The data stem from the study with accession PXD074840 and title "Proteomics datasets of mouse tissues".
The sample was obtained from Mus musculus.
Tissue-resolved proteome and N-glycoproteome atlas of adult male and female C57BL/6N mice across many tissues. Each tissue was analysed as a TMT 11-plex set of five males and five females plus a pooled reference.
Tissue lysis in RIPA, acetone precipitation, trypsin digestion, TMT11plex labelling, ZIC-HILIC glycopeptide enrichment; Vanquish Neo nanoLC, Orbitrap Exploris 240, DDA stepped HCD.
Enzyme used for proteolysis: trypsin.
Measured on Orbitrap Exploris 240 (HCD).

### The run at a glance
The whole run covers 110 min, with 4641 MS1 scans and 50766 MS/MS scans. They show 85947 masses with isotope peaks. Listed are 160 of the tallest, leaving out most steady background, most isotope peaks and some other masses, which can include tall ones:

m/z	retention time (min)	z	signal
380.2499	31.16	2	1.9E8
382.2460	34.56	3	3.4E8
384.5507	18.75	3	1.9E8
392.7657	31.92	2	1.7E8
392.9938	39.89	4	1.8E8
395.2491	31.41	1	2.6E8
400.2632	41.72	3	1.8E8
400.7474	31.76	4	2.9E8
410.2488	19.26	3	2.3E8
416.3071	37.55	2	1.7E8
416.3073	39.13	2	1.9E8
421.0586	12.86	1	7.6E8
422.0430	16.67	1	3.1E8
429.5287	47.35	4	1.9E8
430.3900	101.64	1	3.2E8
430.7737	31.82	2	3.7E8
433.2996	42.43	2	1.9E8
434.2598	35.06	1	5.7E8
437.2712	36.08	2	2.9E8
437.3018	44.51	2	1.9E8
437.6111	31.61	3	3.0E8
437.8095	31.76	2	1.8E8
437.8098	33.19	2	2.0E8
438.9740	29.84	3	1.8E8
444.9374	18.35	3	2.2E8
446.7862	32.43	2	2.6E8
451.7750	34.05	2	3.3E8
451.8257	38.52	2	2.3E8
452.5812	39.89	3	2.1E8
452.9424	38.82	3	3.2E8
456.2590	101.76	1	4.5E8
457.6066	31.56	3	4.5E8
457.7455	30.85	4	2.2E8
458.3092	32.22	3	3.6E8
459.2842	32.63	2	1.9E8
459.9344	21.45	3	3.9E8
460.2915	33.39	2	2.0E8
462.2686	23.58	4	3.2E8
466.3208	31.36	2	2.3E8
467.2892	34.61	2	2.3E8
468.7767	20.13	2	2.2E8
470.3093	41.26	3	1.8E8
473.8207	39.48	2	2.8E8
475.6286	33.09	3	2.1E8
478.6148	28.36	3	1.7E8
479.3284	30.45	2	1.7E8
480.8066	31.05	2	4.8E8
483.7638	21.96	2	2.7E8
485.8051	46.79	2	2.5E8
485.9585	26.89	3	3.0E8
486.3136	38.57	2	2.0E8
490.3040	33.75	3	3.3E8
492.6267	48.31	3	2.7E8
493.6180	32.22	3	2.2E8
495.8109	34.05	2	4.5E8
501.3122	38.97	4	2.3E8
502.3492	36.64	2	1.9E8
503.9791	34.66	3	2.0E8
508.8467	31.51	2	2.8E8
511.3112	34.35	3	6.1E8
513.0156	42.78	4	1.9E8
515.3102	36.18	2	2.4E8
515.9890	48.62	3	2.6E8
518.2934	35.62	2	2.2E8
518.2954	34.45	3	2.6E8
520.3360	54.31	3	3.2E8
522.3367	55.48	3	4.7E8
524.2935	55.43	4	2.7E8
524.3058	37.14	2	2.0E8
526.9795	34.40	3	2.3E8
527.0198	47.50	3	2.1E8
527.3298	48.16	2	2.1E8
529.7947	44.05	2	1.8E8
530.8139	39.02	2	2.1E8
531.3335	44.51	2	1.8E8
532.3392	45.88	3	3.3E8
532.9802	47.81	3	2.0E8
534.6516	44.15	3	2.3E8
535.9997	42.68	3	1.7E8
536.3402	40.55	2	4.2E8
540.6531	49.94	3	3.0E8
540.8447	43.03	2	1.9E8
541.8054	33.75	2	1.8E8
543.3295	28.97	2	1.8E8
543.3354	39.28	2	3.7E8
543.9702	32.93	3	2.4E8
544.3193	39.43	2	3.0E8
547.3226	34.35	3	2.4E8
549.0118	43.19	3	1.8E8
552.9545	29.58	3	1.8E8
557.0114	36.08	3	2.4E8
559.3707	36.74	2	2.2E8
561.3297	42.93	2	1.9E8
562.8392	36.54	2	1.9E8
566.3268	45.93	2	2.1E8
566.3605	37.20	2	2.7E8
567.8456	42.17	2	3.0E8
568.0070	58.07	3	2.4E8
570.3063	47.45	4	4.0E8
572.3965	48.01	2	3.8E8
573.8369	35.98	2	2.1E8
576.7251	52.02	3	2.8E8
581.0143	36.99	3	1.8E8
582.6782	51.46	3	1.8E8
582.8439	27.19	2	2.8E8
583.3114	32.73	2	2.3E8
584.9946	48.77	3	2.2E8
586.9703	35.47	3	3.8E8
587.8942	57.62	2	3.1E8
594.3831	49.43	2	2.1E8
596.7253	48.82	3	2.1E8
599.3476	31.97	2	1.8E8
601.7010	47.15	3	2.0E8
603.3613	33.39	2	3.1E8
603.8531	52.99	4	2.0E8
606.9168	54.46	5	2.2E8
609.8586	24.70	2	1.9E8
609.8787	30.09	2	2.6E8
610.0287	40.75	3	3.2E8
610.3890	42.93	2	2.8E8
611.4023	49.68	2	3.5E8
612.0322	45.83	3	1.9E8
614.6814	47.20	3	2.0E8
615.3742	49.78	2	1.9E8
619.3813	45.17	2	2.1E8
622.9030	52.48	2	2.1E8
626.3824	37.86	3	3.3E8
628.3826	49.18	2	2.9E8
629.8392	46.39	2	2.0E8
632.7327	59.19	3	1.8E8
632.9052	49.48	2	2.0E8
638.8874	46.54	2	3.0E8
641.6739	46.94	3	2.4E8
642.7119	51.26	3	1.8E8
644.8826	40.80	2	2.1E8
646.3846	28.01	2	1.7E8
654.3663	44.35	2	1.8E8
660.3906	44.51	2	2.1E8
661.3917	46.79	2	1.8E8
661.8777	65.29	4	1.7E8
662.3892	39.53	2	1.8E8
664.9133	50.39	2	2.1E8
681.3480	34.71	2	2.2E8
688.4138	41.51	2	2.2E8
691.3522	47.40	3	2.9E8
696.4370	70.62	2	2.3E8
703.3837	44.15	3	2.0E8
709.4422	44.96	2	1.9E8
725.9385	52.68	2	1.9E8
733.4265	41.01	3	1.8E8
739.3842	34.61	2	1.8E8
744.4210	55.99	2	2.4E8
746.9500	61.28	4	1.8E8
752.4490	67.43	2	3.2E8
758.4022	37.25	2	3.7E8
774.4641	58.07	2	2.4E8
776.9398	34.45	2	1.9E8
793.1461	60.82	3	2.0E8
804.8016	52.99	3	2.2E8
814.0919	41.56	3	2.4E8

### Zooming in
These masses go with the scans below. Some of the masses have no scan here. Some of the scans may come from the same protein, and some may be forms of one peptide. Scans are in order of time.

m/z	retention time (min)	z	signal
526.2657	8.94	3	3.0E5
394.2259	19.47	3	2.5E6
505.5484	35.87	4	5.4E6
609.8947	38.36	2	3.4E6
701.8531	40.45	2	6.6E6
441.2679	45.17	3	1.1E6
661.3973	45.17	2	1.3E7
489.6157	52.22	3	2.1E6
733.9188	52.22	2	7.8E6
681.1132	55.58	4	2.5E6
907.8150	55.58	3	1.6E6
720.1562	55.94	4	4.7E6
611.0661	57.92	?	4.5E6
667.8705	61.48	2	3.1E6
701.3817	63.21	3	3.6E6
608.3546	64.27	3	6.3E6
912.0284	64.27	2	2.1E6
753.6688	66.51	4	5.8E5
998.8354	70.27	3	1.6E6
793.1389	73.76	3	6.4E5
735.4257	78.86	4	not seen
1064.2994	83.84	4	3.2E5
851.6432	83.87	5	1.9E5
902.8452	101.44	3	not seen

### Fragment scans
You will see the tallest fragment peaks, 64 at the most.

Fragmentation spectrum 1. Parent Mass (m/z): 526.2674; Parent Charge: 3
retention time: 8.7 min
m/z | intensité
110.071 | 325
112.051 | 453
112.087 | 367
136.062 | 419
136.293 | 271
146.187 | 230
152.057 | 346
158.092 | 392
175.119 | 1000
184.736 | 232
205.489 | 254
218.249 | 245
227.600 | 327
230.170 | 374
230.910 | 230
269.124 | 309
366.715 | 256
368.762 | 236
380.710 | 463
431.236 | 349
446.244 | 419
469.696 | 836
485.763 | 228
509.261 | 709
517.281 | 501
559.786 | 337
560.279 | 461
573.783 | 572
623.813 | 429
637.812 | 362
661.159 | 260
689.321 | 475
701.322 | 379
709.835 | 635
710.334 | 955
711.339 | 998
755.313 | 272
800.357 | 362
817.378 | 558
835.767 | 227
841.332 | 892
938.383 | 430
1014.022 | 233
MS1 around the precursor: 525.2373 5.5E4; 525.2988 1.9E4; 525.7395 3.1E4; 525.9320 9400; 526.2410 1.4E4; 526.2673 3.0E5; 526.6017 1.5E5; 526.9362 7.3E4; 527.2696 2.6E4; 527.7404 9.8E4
Peptide candidates: {"(tmt)-SEASRQEEQQR": "99%"}
Source protein: Ribosome-binding protein 1 (Rrbp1, Q99PL5)
Peak identities: 175.119 is y1, 431.236 is y3, 560.279 is y4, 689.321 is y5, 817.378 is y6, 446.244 is b2, 517.281 is b3, 380.710 is b5 2+, 509.261 is b7 2+, 573.783 is b8 2+, 637.812 is b9 2+, 158.092 is y1-NH3, 800.357 is y6-NH3, 112.087 is Imm-R-NH3, 230.170 is cleaved tag

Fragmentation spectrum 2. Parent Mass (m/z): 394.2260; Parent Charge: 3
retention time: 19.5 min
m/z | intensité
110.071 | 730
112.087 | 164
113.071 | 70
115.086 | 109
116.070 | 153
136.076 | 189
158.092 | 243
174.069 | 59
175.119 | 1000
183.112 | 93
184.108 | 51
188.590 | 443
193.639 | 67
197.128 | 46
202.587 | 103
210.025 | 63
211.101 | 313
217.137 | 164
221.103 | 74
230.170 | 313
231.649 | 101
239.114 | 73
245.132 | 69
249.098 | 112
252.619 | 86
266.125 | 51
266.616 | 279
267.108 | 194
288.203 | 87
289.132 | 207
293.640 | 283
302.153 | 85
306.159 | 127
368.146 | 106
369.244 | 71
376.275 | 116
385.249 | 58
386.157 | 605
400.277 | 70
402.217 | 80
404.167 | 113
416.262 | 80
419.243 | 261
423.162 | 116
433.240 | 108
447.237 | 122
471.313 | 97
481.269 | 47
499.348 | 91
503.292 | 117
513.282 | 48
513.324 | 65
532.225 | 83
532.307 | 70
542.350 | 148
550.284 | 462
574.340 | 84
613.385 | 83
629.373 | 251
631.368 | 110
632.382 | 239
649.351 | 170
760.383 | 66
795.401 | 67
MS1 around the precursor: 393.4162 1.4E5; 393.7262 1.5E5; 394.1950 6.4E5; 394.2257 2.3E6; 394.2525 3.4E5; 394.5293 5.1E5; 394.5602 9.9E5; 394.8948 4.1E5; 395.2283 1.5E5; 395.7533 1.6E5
Peptide candidates: {"(tmt)-RYESQLR": "99%"}
Source protein: Prefoldin subunit 6 (Pfdn6, Q03958)
Peak identities: 175.119 is y1, 288.203 is y2, 416.262 is y3, 503.292 is y4, 795.401 is y6, 193.639 is b1 2+, 447.237 is b5 2+, 158.092 is y1-NH3, 532.307 is b2-NH3, 112.087 is Imm-R-NH3, 136.076 is Imm-Y, 230.170 is cleaved tag

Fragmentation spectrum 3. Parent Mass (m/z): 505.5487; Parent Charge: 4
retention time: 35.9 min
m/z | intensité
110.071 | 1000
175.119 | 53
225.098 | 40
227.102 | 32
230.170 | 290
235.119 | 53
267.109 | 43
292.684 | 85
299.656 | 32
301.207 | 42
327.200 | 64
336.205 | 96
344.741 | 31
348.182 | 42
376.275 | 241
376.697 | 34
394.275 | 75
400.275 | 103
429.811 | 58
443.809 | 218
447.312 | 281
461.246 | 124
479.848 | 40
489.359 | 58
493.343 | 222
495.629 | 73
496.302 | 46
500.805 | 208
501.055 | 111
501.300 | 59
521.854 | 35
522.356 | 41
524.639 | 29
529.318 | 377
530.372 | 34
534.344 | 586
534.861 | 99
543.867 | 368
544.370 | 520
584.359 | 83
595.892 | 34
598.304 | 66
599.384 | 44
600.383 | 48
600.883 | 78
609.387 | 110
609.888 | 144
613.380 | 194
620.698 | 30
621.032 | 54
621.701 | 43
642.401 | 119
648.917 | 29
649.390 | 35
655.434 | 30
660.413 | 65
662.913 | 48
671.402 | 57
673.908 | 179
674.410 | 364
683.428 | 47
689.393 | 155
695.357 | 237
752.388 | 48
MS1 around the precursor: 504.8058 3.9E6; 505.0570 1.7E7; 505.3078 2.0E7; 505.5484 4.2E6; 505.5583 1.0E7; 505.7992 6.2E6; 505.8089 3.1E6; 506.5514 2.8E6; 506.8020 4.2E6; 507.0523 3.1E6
Peptide candidates: {"(tmt)-AVEIPEK(tmt)VPHSQAR": "99%"}
Source protein: sn-1-specific diacylglycerol lipase ABHD11 (Abhd11, Q8K4F5)
Peak identities: 175.119 is y1, 461.246 is y4, 598.304 is y5, 299.656 is y5 2+, 695.357 is y6, 348.182 is y6 2+, 689.393 is y10 2+, 301.207 is b1, 400.275 is b2, 529.318 is b3, 642.401 is b4, 613.380 is b7 2+, 662.913 is b8 2+, 584.359 is PEK(tmt) internal, 683.428 is PEK(tmt)V internal, 110.071 is Imm-H, 230.170 is cleaved tag

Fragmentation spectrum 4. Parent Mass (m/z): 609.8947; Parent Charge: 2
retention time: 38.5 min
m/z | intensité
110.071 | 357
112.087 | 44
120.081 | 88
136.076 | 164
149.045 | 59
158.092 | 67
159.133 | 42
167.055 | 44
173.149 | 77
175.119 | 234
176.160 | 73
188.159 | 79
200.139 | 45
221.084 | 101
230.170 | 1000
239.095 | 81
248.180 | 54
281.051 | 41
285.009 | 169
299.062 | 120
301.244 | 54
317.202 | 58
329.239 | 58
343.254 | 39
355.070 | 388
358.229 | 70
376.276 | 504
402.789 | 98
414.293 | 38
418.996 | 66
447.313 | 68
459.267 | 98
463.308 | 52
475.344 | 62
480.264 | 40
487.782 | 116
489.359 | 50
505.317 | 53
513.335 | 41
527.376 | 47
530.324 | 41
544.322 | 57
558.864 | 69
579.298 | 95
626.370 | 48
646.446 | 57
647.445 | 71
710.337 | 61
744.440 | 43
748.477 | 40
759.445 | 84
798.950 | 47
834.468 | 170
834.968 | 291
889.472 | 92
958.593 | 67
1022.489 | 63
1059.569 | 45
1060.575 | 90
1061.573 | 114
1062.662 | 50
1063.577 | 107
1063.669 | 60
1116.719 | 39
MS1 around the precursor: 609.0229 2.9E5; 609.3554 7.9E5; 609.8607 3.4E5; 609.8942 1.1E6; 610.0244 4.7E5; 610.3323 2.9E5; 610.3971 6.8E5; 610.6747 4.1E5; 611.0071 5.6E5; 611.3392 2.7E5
Peptide candidates: {"(tmt)-QLSSVVK(tmt)": "90%"}
Source protein: sn-1-specific diacylglycerol lipase ABHD11 (Abhd11, Q8K4F5)
Peak identities: 376.276 is y1, 475.344 is y2, 748.477 is y5, 358.229 is b1, 744.440 is b5, 230.170 is cleaved tag

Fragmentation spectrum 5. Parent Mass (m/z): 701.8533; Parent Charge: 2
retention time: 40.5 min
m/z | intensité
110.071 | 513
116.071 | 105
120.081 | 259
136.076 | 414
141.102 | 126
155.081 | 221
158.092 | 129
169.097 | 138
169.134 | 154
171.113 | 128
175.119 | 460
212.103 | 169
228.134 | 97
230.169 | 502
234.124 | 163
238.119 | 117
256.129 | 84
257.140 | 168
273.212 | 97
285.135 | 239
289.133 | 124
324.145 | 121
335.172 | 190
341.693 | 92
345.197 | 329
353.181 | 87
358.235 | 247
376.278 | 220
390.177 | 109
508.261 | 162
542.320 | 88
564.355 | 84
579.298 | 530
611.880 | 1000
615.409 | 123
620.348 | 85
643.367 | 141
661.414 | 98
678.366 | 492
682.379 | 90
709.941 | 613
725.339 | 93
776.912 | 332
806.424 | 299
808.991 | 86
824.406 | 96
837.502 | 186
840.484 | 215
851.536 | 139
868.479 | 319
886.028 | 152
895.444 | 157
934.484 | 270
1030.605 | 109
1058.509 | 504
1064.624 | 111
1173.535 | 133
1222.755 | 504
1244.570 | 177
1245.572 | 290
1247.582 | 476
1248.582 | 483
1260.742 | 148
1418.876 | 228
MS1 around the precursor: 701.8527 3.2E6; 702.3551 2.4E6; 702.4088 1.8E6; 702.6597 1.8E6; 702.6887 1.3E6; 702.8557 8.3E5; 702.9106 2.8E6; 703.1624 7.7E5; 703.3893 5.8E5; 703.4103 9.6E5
Peptide candidates: {"(tmt)-DYAVQQYMR": "99%"}
Source protein: Isobutyryl-CoA dehydrogenase, mitochondrial (Acad8, Q9D7B6)
Peak identities: 175.119 is y1, 725.339 is y5, 824.406 is y6, 895.444 is y7, 1058.509 is y8, 345.197 is b1, 508.261 is b2, 579.298 is b3, 678.366 is b4, 806.424 is b5, 934.484 is b6, 158.092 is y1-NH3, 289.133 is y2-NH3, 136.076 is Imm-Y, 230.169 is cleaved tag

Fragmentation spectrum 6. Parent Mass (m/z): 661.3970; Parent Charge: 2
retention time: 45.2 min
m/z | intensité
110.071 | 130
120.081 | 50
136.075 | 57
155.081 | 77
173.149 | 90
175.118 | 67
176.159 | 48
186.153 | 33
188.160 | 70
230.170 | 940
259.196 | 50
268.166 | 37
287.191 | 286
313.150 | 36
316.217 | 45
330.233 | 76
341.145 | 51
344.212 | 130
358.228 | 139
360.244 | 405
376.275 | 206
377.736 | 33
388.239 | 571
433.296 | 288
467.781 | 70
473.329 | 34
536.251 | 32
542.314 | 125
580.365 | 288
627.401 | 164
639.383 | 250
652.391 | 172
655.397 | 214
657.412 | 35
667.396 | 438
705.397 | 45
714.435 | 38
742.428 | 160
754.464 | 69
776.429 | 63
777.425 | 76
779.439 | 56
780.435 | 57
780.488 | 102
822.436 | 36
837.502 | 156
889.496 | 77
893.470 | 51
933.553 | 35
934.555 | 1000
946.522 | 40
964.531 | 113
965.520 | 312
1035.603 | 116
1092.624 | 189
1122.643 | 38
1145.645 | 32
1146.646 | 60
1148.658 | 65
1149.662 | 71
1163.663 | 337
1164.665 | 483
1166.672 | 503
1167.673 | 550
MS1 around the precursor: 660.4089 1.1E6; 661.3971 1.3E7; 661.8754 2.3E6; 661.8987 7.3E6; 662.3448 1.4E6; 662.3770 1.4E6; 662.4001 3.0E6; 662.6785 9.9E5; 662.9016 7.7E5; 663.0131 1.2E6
Peptide candidates: {"(tmt)-GTPGLSFGK(tmt)": "99%"}
Source protein: Isobutyryl-CoA dehydrogenase, mitochondrial (Acad8, Q9D7B6)
Peak identities: 376.275 is y1, 433.296 is y2, 580.365 is y3, 667.396 is y4, 780.488 is y5, 837.502 is y6, 934.555 is y7, 467.781 is y7 2+, 1035.603 is y8, 287.191 is b1, 388.239 is b2, 542.314 is b4, 655.397 is b5, 742.428 is b6, 889.496 is b7, 946.522 is b8, 259.196 is a1, 360.244 is a2, 627.401 is a5, 714.435 is a6, 652.391 is p-H2O 2+, 155.081 is PG internal, 268.166 is PGL internal, 120.081 is Imm-F, 230.170 is cleaved tag

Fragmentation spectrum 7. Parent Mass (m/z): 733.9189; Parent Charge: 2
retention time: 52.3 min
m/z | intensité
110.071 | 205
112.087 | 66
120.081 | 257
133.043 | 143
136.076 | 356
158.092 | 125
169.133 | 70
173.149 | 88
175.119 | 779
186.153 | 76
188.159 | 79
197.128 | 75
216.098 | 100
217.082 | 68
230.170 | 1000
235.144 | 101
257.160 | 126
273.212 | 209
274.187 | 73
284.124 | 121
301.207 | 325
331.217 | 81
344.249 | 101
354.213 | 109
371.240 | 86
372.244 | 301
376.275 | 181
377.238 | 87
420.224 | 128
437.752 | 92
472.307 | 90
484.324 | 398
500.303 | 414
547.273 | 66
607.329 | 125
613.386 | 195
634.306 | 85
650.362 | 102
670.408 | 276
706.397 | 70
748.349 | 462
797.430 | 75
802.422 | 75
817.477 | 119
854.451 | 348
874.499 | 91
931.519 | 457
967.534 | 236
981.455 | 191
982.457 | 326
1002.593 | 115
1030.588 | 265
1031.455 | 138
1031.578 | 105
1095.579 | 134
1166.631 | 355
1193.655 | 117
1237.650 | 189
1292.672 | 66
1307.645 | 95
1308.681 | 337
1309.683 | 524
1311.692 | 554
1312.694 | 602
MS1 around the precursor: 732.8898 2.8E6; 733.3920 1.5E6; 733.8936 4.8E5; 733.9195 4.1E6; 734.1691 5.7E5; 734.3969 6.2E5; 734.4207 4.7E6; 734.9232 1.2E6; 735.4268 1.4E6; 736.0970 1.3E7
Peptide candidates: {"(tmt)-AAQLGFGGVYVR": "99%"}
Source protein: Isobutyryl-CoA dehydrogenase, mitochondrial (Acad8, Q9D7B6)
Peak identities: 175.119 is y1, 274.187 is y2, 650.362 is y6, 797.430 is y7, 854.451 is y8, 967.534 is y9, 1166.631 is y11, 301.207 is b1, 372.244 is b2, 500.303 is b3, 613.386 is b4, 670.408 is b5, 817.477 is b6, 874.499 is b7, 931.519 is b8, 1030.588 is b9, 1193.655 is b10, 158.092 is y1-NH3, 257.160 is y2-NH3, 420.224 is y3-NH3, 273.212 is a1, 344.249 is a2, 472.307 is a3, 1002.593 is a9, 112.087 is Imm-R-NH3, 120.081 is Imm-F, 136.076 is Imm-Y, 230.170 is cleaved tag

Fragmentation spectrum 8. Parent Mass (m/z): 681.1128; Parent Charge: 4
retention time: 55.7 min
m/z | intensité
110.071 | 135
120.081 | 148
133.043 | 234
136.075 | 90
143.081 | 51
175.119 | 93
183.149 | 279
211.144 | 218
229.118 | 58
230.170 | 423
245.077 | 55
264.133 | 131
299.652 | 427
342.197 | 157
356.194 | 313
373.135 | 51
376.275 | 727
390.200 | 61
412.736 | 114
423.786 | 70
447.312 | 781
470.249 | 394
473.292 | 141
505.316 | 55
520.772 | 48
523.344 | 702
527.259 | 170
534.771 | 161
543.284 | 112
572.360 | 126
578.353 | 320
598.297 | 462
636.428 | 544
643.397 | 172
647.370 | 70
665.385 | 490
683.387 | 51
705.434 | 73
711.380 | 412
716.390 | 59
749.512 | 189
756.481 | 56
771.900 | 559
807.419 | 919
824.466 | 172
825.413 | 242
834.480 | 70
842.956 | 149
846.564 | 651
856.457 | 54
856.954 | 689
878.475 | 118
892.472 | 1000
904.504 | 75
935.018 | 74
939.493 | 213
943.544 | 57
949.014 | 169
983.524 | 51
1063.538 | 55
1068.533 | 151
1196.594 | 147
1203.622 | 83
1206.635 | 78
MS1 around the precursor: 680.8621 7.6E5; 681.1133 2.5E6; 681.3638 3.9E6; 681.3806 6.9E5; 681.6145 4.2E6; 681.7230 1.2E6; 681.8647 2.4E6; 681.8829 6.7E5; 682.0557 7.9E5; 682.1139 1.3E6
Peptide candidates: {"(tmt)-TAAVALQEEREDAVALC(cam)SMAK(tmt)": "99%"}
Source protein: Isobutyryl-CoA dehydrogenase, mitochondrial (Acad8, Q9D7B6)
Peak identities: 376.275 is y1, 447.312 is y2, 578.353 is y3, 665.385 is y4, 825.413 is y5, 473.292 is b3, 572.360 is b4, 643.397 is b5, 756.481 is b6, 771.900 is b12 2+, 807.419 is b13 2+, 856.954 is b14 2+, 892.472 is b15 2+, 949.014 is b16 2+, 647.370 is y4-H2O, 1063.538 is b18-H2O 2+, 143.081 is AA internal, 245.077 is ED internal, 133.043 is Imm-C(cam), 230.170 is cleaved tag

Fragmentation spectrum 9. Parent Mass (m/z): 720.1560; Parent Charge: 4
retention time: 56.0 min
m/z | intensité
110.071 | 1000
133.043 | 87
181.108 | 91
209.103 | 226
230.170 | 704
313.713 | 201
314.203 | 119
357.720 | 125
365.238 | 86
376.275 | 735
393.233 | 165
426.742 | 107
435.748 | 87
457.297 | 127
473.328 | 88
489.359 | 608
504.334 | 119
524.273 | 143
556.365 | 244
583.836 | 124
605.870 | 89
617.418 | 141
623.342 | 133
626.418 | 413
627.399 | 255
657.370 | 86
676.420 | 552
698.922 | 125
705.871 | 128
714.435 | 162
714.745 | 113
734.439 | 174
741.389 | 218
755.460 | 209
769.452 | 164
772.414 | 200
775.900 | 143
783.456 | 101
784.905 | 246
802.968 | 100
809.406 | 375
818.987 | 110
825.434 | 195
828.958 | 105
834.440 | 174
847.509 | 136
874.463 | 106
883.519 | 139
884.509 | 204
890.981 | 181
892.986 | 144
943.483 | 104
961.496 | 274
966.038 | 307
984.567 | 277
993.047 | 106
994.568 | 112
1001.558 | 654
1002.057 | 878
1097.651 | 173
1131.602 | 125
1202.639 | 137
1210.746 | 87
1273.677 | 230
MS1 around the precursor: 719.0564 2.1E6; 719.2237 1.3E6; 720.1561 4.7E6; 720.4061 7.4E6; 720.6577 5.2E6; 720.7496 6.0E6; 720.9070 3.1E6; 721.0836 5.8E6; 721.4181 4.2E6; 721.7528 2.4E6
Peptide candidates: {"(tmt)-INVASC(cam)SLGAAHASVILTQEHLK(tmt)": "99%"}
Source protein: Isobutyryl-CoA dehydrogenase, mitochondrial (Acad8, Q9D7B6)
Peak identities: 376.275 is y1, 489.359 is y2, 626.418 is y3, 313.713 is y3 2+, 755.460 is y4, 883.519 is y5, 984.567 is y6, 1097.651 is y7, 605.870 is y8 2+, 698.922 is y10 2+, 734.439 is y11 2+, 802.968 is y12 2+, 457.297 is b2, 556.365 is b3, 627.399 is b4, 714.435 is b5, 874.463 is b6, 961.496 is b7, 1131.602 is b9, 1202.639 is b10, 1273.677 is b11, 705.871 is b12 2+, 741.389 is b13 2+, 784.905 is b14 2+, 834.440 is b15 2+, 890.981 is b16 2+, 943.483 is b7-H2O, 775.900 is b14-H2O 2+, 825.434 is b15-H2O 2+, 181.108 is AH-CO internal, 209.103 is AH internal, 110.071 is Imm-H, 133.043 is Imm-C(cam), 230.170 is cleaved tag

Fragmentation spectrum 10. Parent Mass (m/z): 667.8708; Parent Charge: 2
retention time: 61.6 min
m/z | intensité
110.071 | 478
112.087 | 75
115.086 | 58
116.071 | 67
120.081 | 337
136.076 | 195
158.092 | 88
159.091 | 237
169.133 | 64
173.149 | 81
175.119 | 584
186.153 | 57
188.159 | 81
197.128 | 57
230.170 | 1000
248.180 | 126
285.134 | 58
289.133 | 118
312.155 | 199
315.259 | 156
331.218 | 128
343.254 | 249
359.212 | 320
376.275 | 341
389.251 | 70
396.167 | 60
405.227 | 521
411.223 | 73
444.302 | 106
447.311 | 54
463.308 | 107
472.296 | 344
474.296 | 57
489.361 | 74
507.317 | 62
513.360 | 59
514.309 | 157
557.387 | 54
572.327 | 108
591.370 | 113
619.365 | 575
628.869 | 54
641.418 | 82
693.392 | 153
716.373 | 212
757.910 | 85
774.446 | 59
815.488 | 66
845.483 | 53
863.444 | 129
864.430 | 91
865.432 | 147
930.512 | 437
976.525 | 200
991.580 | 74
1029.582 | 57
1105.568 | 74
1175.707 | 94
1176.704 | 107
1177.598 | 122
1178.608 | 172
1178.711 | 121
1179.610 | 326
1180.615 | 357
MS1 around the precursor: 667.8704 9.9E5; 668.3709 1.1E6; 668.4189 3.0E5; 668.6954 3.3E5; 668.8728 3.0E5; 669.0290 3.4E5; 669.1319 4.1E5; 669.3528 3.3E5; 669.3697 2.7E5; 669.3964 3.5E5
Peptide candidates: {"(tmt)-ELFPVDVMR": "99%"}
Source protein: Isobutyryl-CoA dehydrogenase, mitochondrial (Acad8, Q9D7B6)
Peak identities: 175.119 is y1, 405.227 is y3, 716.373 is y6, 863.444 is y7, 976.525 is y8, 359.212 is b1, 472.296 is b2, 619.365 is b3, 815.488 is b5, 930.512 is b6, 1029.582 is b7, 158.092 is y1-NH3, 289.133 is y2-NH3, 331.218 is a1, 444.302 is a2, 591.370 is a3, 312.155 is PVD internal, 411.223 is PVDV internal, 112.087 is Imm-R-NH3, 120.081 is Imm-F, 230.170 is cleaved tag

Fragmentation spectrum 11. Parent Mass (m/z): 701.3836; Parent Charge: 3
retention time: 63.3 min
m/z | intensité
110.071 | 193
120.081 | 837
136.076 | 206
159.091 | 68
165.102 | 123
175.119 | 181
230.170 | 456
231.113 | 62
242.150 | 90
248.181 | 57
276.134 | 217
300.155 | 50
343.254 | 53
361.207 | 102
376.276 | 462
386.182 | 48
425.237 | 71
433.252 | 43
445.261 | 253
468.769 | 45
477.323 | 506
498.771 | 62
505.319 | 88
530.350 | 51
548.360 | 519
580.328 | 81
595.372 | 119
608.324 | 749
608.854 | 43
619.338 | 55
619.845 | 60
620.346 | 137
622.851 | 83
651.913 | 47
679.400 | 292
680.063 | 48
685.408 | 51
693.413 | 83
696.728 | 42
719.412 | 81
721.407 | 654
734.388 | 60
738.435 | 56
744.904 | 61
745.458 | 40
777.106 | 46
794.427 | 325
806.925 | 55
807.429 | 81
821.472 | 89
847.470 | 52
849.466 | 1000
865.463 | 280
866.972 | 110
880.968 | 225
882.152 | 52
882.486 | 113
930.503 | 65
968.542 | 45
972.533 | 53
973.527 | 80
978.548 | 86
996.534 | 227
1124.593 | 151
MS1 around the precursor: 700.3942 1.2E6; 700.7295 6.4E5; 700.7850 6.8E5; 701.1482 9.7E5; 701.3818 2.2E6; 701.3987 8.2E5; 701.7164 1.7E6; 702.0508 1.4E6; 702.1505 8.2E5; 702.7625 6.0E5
Peptide candidates: {"(tmt)-SQYLQFQLADMATK(tmt)": "99%"}
Source protein: Isobutyryl-CoA dehydrogenase, mitochondrial (Acad8, Q9D7B6)
Peak identities: 376.276 is y1, 477.323 is y2, 548.360 is y3, 679.400 is y4, 794.427 is y5, 865.463 is y6, 978.548 is y7, 445.261 is b2, 608.324 is b3, 721.407 is b4, 849.466 is b5, 996.534 is b6, 1124.593 is b7, 530.350 is y3-H2O, 580.328 is a3, 693.413 is a4, 821.472 is a5, 968.542 is a6, 242.150 is LQ internal, 276.134 is QF internal, 300.155 is LAD internal, 120.081 is Imm-F, 136.076 is Imm-Y, 230.170 is cleaved tag

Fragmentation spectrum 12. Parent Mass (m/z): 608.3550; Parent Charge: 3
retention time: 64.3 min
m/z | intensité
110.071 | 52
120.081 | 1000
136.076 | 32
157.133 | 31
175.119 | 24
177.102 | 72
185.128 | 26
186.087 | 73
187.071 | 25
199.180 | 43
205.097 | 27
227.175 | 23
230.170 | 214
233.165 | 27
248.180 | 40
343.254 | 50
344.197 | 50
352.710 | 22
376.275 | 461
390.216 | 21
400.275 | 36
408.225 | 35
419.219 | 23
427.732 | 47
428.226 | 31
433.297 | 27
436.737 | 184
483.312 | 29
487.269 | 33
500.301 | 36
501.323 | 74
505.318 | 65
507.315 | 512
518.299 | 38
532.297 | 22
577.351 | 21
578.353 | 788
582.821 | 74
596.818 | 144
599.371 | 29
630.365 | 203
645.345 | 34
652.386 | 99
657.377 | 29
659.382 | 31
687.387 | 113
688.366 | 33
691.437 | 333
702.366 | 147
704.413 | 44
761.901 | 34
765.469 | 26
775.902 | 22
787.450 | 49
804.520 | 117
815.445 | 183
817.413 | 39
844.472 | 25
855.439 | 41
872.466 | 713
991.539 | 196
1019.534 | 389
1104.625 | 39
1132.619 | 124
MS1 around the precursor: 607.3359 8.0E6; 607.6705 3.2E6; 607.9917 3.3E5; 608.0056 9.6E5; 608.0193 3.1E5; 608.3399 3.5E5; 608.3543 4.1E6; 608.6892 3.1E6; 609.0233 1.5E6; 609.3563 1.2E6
Peptide candidates: {"(tmt)-IGTEGQGFLIAMK(tmt)": "99%"}
Source protein: Isobutyryl-CoA dehydrogenase, mitochondrial (Acad8, Q9D7B6)
Peak identities: 376.275 is y1, 507.315 is y2, 578.353 is y3, 691.437 is y4, 804.520 is y5, 343.254 is b1, 400.275 is b2, 501.323 is b3, 630.365 is b4, 687.387 is b5, 815.445 is b6, 872.466 is b7, 1019.534 is b8, 1132.619 is b9, 483.312 is b3-H2O, 855.439 is b7-NH3, 787.450 is a6, 844.472 is a7, 991.539 is a8, 1104.625 is a9, 157.133 is IA-CO internal, 177.102 is GF-CO internal, 185.128 is IA internal, 186.087 is GQ internal, 187.071 is EG internal, 199.180 is LI-CO internal, 205.097 is GF internal, 227.175 is LI internal, 120.081 is Imm-F, 230.170 is cleaved tag

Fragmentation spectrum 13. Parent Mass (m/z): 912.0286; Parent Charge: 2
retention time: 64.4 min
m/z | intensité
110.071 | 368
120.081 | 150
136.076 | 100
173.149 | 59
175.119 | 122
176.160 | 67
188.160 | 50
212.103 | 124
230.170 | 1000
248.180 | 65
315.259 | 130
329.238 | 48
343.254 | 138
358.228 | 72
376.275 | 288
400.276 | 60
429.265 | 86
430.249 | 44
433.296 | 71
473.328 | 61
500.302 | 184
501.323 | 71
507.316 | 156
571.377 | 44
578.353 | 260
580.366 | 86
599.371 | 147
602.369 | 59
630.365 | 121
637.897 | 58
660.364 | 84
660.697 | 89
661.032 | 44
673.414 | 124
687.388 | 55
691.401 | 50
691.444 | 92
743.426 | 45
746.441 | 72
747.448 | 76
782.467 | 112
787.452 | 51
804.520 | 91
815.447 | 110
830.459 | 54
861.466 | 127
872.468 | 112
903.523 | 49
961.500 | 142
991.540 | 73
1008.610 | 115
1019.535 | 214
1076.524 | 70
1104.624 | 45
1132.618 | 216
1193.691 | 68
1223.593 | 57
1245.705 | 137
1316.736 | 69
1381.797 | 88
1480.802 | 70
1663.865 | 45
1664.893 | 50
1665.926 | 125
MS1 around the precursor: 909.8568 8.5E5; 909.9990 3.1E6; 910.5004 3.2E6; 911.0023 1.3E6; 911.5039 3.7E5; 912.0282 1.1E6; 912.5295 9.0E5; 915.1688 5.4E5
Same neutral mass as scan 12, in a different charge state and at about the same time. Recurring here: that scan's b6, b7, b8, b9, y1, y2, y3 and y5.
Peptide candidates: {"(tmt)-IGTEGQGFLIAMK(tmt)": "99%"}
Source protein: Isobutyryl-CoA dehydrogenase, mitochondrial (Acad8, Q9D7B6)
Peak identities: 376.275 is y1, 507.316 is y2, 578.353 is y3, 804.520 is y5, 1008.610 is y7, 1193.691 is y9, 1480.802 is y12, 343.254 is b1, 400.276 is b2, 501.323 is b3, 630.365 is b4, 687.388 is b5, 815.447 is b6, 872.468 is b7, 1019.535 is b8, 1132.618 is b9, 1245.705 is b10, 1316.736 is b11, 315.259 is a1, 473.328 is a3, 602.369 is a4, 787.452 is a6, 991.540 is a8, 1104.624 is a9, 120.081 is Imm-F, 230.170 is cleaved tag

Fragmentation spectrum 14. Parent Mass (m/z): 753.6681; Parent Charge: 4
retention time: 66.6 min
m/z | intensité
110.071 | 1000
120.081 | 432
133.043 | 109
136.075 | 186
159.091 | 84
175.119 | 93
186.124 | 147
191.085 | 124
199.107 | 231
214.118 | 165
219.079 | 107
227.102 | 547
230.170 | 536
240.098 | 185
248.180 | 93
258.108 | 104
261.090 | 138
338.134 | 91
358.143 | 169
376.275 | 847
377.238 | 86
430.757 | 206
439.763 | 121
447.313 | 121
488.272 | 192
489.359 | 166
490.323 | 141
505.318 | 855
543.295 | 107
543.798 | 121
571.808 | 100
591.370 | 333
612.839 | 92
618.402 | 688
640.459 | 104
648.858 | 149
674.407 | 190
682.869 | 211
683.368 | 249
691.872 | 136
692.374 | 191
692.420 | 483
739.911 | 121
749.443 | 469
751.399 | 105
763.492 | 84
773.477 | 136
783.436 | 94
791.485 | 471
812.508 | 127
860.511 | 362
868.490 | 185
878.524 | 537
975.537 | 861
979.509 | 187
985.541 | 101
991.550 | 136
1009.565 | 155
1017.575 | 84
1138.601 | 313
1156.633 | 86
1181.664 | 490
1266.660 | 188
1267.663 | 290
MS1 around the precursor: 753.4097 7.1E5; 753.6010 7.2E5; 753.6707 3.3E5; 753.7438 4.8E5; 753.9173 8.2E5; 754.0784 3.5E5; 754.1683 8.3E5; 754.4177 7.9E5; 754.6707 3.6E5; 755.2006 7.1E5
Peptide candidates: {"(tmt)-ITFC(cam)IDPSLGLNEEQK(tmt)GFQK(tmt)": "80%"}
Source protein: Isobutyryl-CoA dehydrogenase, mitochondrial (Acad8, Q9D7B6), if the peptide is right
Peak identities: 376.275 is y1, 783.436 is y9 2+, 868.490 is y11 2+, 591.370 is b3, 751.399 is b4, 979.509 is b6, 120.081 is Imm-F, 133.043 is Imm-C(cam), 230.170 is cleaved tag

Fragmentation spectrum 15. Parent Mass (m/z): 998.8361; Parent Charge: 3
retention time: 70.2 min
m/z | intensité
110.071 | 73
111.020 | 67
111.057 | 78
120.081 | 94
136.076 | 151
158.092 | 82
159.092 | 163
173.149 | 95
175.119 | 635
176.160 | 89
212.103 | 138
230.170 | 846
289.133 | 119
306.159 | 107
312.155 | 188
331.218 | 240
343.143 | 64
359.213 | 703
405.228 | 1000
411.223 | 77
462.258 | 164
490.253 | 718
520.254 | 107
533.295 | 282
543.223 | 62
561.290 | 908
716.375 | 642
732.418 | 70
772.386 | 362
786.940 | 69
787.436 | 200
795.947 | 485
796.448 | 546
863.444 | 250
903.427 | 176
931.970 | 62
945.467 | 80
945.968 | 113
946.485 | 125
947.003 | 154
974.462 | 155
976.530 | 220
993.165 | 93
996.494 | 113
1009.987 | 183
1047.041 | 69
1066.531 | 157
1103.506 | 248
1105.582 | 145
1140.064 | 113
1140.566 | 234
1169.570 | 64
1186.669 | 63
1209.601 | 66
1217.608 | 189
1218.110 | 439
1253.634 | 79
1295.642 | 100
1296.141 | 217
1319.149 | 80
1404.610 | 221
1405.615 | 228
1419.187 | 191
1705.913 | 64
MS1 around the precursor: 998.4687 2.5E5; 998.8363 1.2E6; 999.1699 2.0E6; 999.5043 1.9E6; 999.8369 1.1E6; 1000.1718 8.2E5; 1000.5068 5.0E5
Compared with scan 10, this peptide measures about 1659.76 Da heavier. The peaks in common include scan 10's b1, y1, y3, y6, y7 and y8.
Peptide candidates: {"(tmt)-EMAPNMAEWDQK(tmt)ELFPVDVMR": "99%"}
Source protein: Isobutyryl-CoA dehydrogenase, mitochondrial (Acad8, Q9D7B6)
Peak identities: 175.119 is y1, 306.159 is y2, 405.228 is y3, 520.254 is y4, 716.375 is y6, 863.444 is y7, 976.530 is y8, 795.947 is y11 2+, 1705.913 is y12, 1217.608 is y18 2+, 359.213 is b1, 490.253 is b2, 561.290 is b3, 772.386 is b5, 903.427 is b6, 974.462 is b7, 1103.506 is b8, 1404.610 is b10, 945.467 is b12 2+, 1009.987 is b13 2+, 1066.531 is b14 2+, 1140.064 is b15 2+, 1295.642 is b18 2+, 158.092 is y1-NH3, 289.133 is y2-NH3, 786.940 is y11-H2O 2+, 787.436 is y11-NH3 2+, 331.218 is a1, 462.258 is a2, 533.295 is a3, 993.165 is p-NH3 3+, 212.103 is PN internal, 312.155 is PVD internal, 343.143 is PNM internal, 411.223 is PVDV internal, 543.223 is PNMAE internal, 120.081 is Imm-F, 159.092 is Imm-W, 230.170 is cleaved tag, 796.448 is y11 2+ 13C, 945.968 is b12 2+ 13C, 1140.566 is b15 2+ 13C, 1218.110 is y18 2+ 13C, 1296.141 is b18 2+ 13C, 1405.615 is b10 13C

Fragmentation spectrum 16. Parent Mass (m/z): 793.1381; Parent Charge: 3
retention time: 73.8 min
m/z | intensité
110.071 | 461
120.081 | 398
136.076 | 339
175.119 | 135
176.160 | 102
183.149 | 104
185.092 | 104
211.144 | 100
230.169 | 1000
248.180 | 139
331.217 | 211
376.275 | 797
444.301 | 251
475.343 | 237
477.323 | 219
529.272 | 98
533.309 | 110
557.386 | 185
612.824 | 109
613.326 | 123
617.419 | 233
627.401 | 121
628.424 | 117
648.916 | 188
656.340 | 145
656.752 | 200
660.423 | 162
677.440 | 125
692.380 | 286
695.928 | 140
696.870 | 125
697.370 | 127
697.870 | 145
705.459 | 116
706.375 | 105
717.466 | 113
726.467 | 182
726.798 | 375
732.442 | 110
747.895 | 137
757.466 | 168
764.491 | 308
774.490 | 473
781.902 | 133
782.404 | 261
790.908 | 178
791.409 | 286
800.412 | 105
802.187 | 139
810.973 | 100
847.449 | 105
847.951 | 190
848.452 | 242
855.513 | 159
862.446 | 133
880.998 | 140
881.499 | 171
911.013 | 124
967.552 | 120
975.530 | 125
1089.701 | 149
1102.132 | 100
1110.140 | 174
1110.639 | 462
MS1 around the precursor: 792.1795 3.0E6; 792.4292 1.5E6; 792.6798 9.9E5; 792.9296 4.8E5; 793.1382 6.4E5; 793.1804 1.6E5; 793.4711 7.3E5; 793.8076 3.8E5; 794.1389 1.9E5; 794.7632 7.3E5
Peptide candidates: {"(tmt)-TILAETEGMLK(tmt)DLQK(tmt)": "99%"}
Source protein: Ribosome-binding protein 1 (Rrbp1, Q99PL5)
Peak identities: 376.275 is y1, 617.419 is y3, 732.442 is y4, 1089.701 is y5, 695.928 is y8 2+, 810.973 is y10 2+, 911.013 is y12 2+, 967.552 is y13 2+, 331.217 is b1, 444.301 is b2, 557.386 is b3, 628.424 is b4, 757.466 is b5, 880.998 is b12 2+, 230.169 is cleaved tag, 881.499 is b12 2+ 13C

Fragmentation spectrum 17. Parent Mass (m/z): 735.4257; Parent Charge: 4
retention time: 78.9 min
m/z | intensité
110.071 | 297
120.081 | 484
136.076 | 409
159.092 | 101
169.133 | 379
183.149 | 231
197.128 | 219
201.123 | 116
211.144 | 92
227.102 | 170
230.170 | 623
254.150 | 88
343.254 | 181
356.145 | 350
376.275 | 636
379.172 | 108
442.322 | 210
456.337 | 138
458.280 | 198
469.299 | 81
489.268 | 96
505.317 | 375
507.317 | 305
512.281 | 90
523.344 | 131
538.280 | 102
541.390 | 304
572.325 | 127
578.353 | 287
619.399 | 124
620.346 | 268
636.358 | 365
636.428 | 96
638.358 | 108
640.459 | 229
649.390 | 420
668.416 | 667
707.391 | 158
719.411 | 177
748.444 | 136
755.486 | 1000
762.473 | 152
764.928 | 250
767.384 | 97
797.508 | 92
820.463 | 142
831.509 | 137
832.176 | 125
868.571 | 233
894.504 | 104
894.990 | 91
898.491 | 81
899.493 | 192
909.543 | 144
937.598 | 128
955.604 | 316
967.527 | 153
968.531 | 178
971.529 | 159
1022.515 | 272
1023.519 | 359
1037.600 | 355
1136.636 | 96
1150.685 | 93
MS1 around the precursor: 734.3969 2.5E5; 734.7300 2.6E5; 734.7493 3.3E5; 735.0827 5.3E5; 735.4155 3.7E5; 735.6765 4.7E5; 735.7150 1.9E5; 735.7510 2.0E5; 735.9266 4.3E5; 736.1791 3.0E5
Peptide candidates: {"(tmt)-LVVVDISPVGTTPGSHIGAFIAAMK(tmt)": "99%"}
Source protein: sn-1-specific diacylglycerol lipase ABHD11 (Abhd11, Q8K4F5)
Peak identities: 376.275 is y1, 507.317 is y2, 578.353 is y3, 649.390 is y4, 762.473 is y5, 909.543 is y6, 1037.600 is y8, 1150.685 is y9, 764.928 is y13 2+, 343.254 is b1, 442.322 is b2, 541.390 is b3, 640.459 is b4, 755.486 is b5, 868.571 is b6, 955.604 is b7, 707.391 is y12-H2O 2+, 937.598 is b7-H2O, 169.133 is PV-CO internal, 197.128 is PV internal, 201.123 is IS internal, 254.150 is PVG internal, 379.172 is PGSH internal, 110.071 is Imm-H, 120.081 is Imm-F, 230.170 is cleaved tag
Apparently also in the isolation window: (tmt)-LLYEC(cam)NPIAYVMEK(tmt)/3 at m/z 734.40, with 456.337 is b2, 505.317 is y2, 619.399 is b3, 636.358 is y3, 748.444 is b4, 898.491 is y5, 1022.515 is b6

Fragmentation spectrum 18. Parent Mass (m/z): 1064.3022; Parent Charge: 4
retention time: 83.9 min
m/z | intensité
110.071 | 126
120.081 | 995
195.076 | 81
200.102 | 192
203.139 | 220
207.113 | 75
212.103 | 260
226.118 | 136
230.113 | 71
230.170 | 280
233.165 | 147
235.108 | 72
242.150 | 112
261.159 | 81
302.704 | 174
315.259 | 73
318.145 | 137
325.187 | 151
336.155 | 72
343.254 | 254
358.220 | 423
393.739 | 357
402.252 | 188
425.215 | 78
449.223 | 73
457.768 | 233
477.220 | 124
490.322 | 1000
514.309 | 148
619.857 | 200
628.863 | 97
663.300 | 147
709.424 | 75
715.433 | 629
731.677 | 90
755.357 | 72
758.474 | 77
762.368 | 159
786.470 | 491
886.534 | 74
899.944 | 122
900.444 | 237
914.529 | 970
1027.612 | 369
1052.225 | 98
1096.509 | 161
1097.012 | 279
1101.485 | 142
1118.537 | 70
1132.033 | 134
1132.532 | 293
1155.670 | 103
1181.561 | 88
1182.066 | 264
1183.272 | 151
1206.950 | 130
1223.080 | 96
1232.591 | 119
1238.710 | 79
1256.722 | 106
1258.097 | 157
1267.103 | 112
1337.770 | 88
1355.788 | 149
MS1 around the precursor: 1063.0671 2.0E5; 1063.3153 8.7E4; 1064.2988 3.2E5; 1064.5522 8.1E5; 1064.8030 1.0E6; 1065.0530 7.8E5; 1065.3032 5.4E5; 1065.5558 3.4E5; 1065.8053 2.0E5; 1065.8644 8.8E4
Peptide candidates: {"(tmt)-LFPQAQIQTVPNAGHWVHSDK(tmt)PQDFMDAVTSFLA": "90%"}
Source protein: sn-1-specific diacylglycerol lipase ABHD11 (Abhd11, Q8K4F5)
Peak identities: 203.139 is y2, 343.254 is b1, 490.322 is b2, 715.433 is b4, 786.470 is b5, 914.529 is b6, 1027.612 is b7, 1155.670 is b8, 1256.722 is b9, 1355.788 is b10, 1238.710 is b9-H2O, 1337.770 is b10-H2O, 315.259 is a1, 758.474 is a5, 886.534 is a6, 200.102 is QA internal, 207.113 is SF-CO internal, 212.103 is PN internal, 226.118 is PQ internal, 230.113 is QT internal, 233.165 is FL-CO internal, 235.108 is SF internal, 242.150 is QI internal, 261.159 is FL internal, 318.145 is TSF-H2O internal, 336.155 is TSF internal, 425.215 is PQAQ internal, 477.220 is PNAGH internal, 663.300 is PNAGHW internal, 110.071 is Imm-H, 120.081 is Imm-F, 230.170 is cleaved tag

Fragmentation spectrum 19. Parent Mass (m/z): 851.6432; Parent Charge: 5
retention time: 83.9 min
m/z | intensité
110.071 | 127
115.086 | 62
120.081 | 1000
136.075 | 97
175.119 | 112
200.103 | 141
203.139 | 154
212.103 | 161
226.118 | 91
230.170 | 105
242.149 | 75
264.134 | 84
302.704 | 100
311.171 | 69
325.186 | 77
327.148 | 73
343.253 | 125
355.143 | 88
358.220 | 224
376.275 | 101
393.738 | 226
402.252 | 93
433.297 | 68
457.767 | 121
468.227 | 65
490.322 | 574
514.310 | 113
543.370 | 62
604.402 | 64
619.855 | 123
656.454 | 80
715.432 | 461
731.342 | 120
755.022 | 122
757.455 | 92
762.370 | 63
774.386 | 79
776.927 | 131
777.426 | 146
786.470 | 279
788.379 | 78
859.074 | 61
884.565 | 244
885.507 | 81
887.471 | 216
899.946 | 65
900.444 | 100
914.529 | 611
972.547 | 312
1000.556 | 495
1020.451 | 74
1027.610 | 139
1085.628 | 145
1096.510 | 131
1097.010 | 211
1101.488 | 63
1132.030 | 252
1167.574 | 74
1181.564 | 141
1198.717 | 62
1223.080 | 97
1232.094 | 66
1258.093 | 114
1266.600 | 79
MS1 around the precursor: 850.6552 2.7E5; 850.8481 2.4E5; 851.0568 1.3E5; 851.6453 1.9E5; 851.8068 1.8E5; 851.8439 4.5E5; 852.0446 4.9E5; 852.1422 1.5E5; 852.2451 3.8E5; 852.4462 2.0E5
The same neutral mass as scan 18, in a different charge state and at about the same time. Shared peaks include scan 18's b1, b2, b4, b5, b6, b7 and y2.
Peptide candidates: {"(tmt)-LFPQAQIQTVPNAGHWVHSDK(tmt)PQDFMDAVTSFLA": "60%"}
Source protein: sn-1-specific diacylglycerol lipase ABHD11 (Abhd11, Q8K4F5), if the peptide is right
Peak identities: 203.139 is y2, 343.253 is b1, 490.322 is b2, 715.432 is b4, 786.470 is b5, 914.529 is b6, 1027.610 is b7, 311.171 is VPN internal, 110.071 is Imm-H, 120.081 is Imm-F, 230.170 is cleaved tag
Apparently also in the isolation window: (tmt)-ISLLLDPGSFMESDMFVEHR/3 at m/z 851.43, with 175.119 is y1, 543.370 is b3, 656.454 is b4, 884.565 is b6, 1020.451 is y8

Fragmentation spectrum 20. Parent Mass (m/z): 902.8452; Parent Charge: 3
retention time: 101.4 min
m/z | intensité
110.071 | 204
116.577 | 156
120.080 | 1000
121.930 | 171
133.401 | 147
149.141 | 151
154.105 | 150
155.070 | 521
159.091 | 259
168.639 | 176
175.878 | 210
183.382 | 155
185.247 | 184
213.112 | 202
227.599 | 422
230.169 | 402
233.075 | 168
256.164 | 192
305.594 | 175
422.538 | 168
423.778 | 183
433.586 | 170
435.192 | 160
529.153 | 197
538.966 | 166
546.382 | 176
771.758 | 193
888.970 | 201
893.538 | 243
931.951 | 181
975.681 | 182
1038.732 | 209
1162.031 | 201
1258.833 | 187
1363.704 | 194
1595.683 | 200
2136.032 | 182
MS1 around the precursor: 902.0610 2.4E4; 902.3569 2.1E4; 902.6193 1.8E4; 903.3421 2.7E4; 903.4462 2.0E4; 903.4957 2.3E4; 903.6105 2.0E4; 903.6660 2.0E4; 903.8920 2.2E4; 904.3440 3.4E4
Peptide candidates: no peptide assigned

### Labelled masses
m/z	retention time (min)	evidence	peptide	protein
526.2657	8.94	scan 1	(tmt)-SEASRQEEQQR	Rrbp1
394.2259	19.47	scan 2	(tmt)-RYESQLR	Pfdn6
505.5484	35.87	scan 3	(tmt)-AVEIPEK(tmt)VPHSQAR	Abhd11
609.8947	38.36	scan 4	(tmt)-QLSSVVK(tmt)	Abhd11
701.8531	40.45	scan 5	(tmt)-DYAVQQYMR	Acad8
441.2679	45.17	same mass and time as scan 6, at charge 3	(tmt)-GTPGLSFGK(tmt)	Acad8
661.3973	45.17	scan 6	(tmt)-GTPGLSFGK(tmt)	Acad8
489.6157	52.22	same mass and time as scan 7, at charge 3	(tmt)-AAQLGFGGVYVR	Acad8
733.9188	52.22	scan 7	(tmt)-AAQLGFGGVYVR	Acad8
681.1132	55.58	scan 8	(tmt)-TAAVALQEEREDAVALC(cam)SMAK(tmt)	Acad8
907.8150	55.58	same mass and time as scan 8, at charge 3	(tmt)-TAAVALQEEREDAVALC(cam)SMAK(tmt)	Acad8
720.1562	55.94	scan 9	(tmt)-INVASC(cam)SLGAAHASVILTQEHLK(tmt)	Acad8
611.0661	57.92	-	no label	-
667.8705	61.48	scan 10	(tmt)-ELFPVDVMR	Acad8
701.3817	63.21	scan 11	(tmt)-SQYLQFQLADMATK(tmt)	Acad8
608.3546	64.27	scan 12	(tmt)-IGTEGQGFLIAMK(tmt)	Acad8
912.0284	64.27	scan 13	(tmt)-IGTEGQGFLIAMK(tmt)	Acad8
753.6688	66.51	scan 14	(tmt)-ITFC(cam)IDPSLGLNEEQK(tmt)GFQK(tmt) (uncertain)	Acad8, if the peptide is right
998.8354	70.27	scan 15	(tmt)-EMAPNMAEWDQK(tmt)ELFPVDVMR	Acad8
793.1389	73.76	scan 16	(tmt)-TILAETEGMLK(tmt)DLQK(tmt)	Rrbp1
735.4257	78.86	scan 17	(tmt)-LVVVDISPVGTTPGSHIGAFIAAMK(tmt)	Abhd11
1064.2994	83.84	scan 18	(tmt)-LFPQAQIQTVPNAGHWVHSDK(tmt)PQDFMDAVTSFLA	Abhd11
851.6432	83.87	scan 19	(tmt)-LFPQAQIQTVPNAGHWVHSDK(tmt)PQDFMDAVTSFLA (uncertain)	Abhd11, if the peptide is right
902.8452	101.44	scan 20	no label	-

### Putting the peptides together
- Scans 1 and 16: 2 peptides of Ribosome-binding protein 1 (Rrbp1, Q99PL5). These scans cover residues 1045-1055 and 1332-1346 of its 1605 residues.
- Scans 3, 4, 17 and 18: 4 peptides of sn-1-specific diacylglycerol lipase ABHD11 (Abhd11, Q8K4F5). These scans cover residues 153-191, 197-203 and 274-307 of its 307 residues. Scan 19 may belong here too.
- Scans 5, 6, 7, 8, 9, 10, 11, 12, 13 and 15: 9 peptides of Isobutyryl-CoA dehydrogenase, mitochondrial (Acad8, Q9D7B6). These scans cover residues 57-77, 79-90, 221-229, 257-269, 276-298, 310-323, 333-353 and 379-387 of its 413 residues. Scan 14 may belong here too.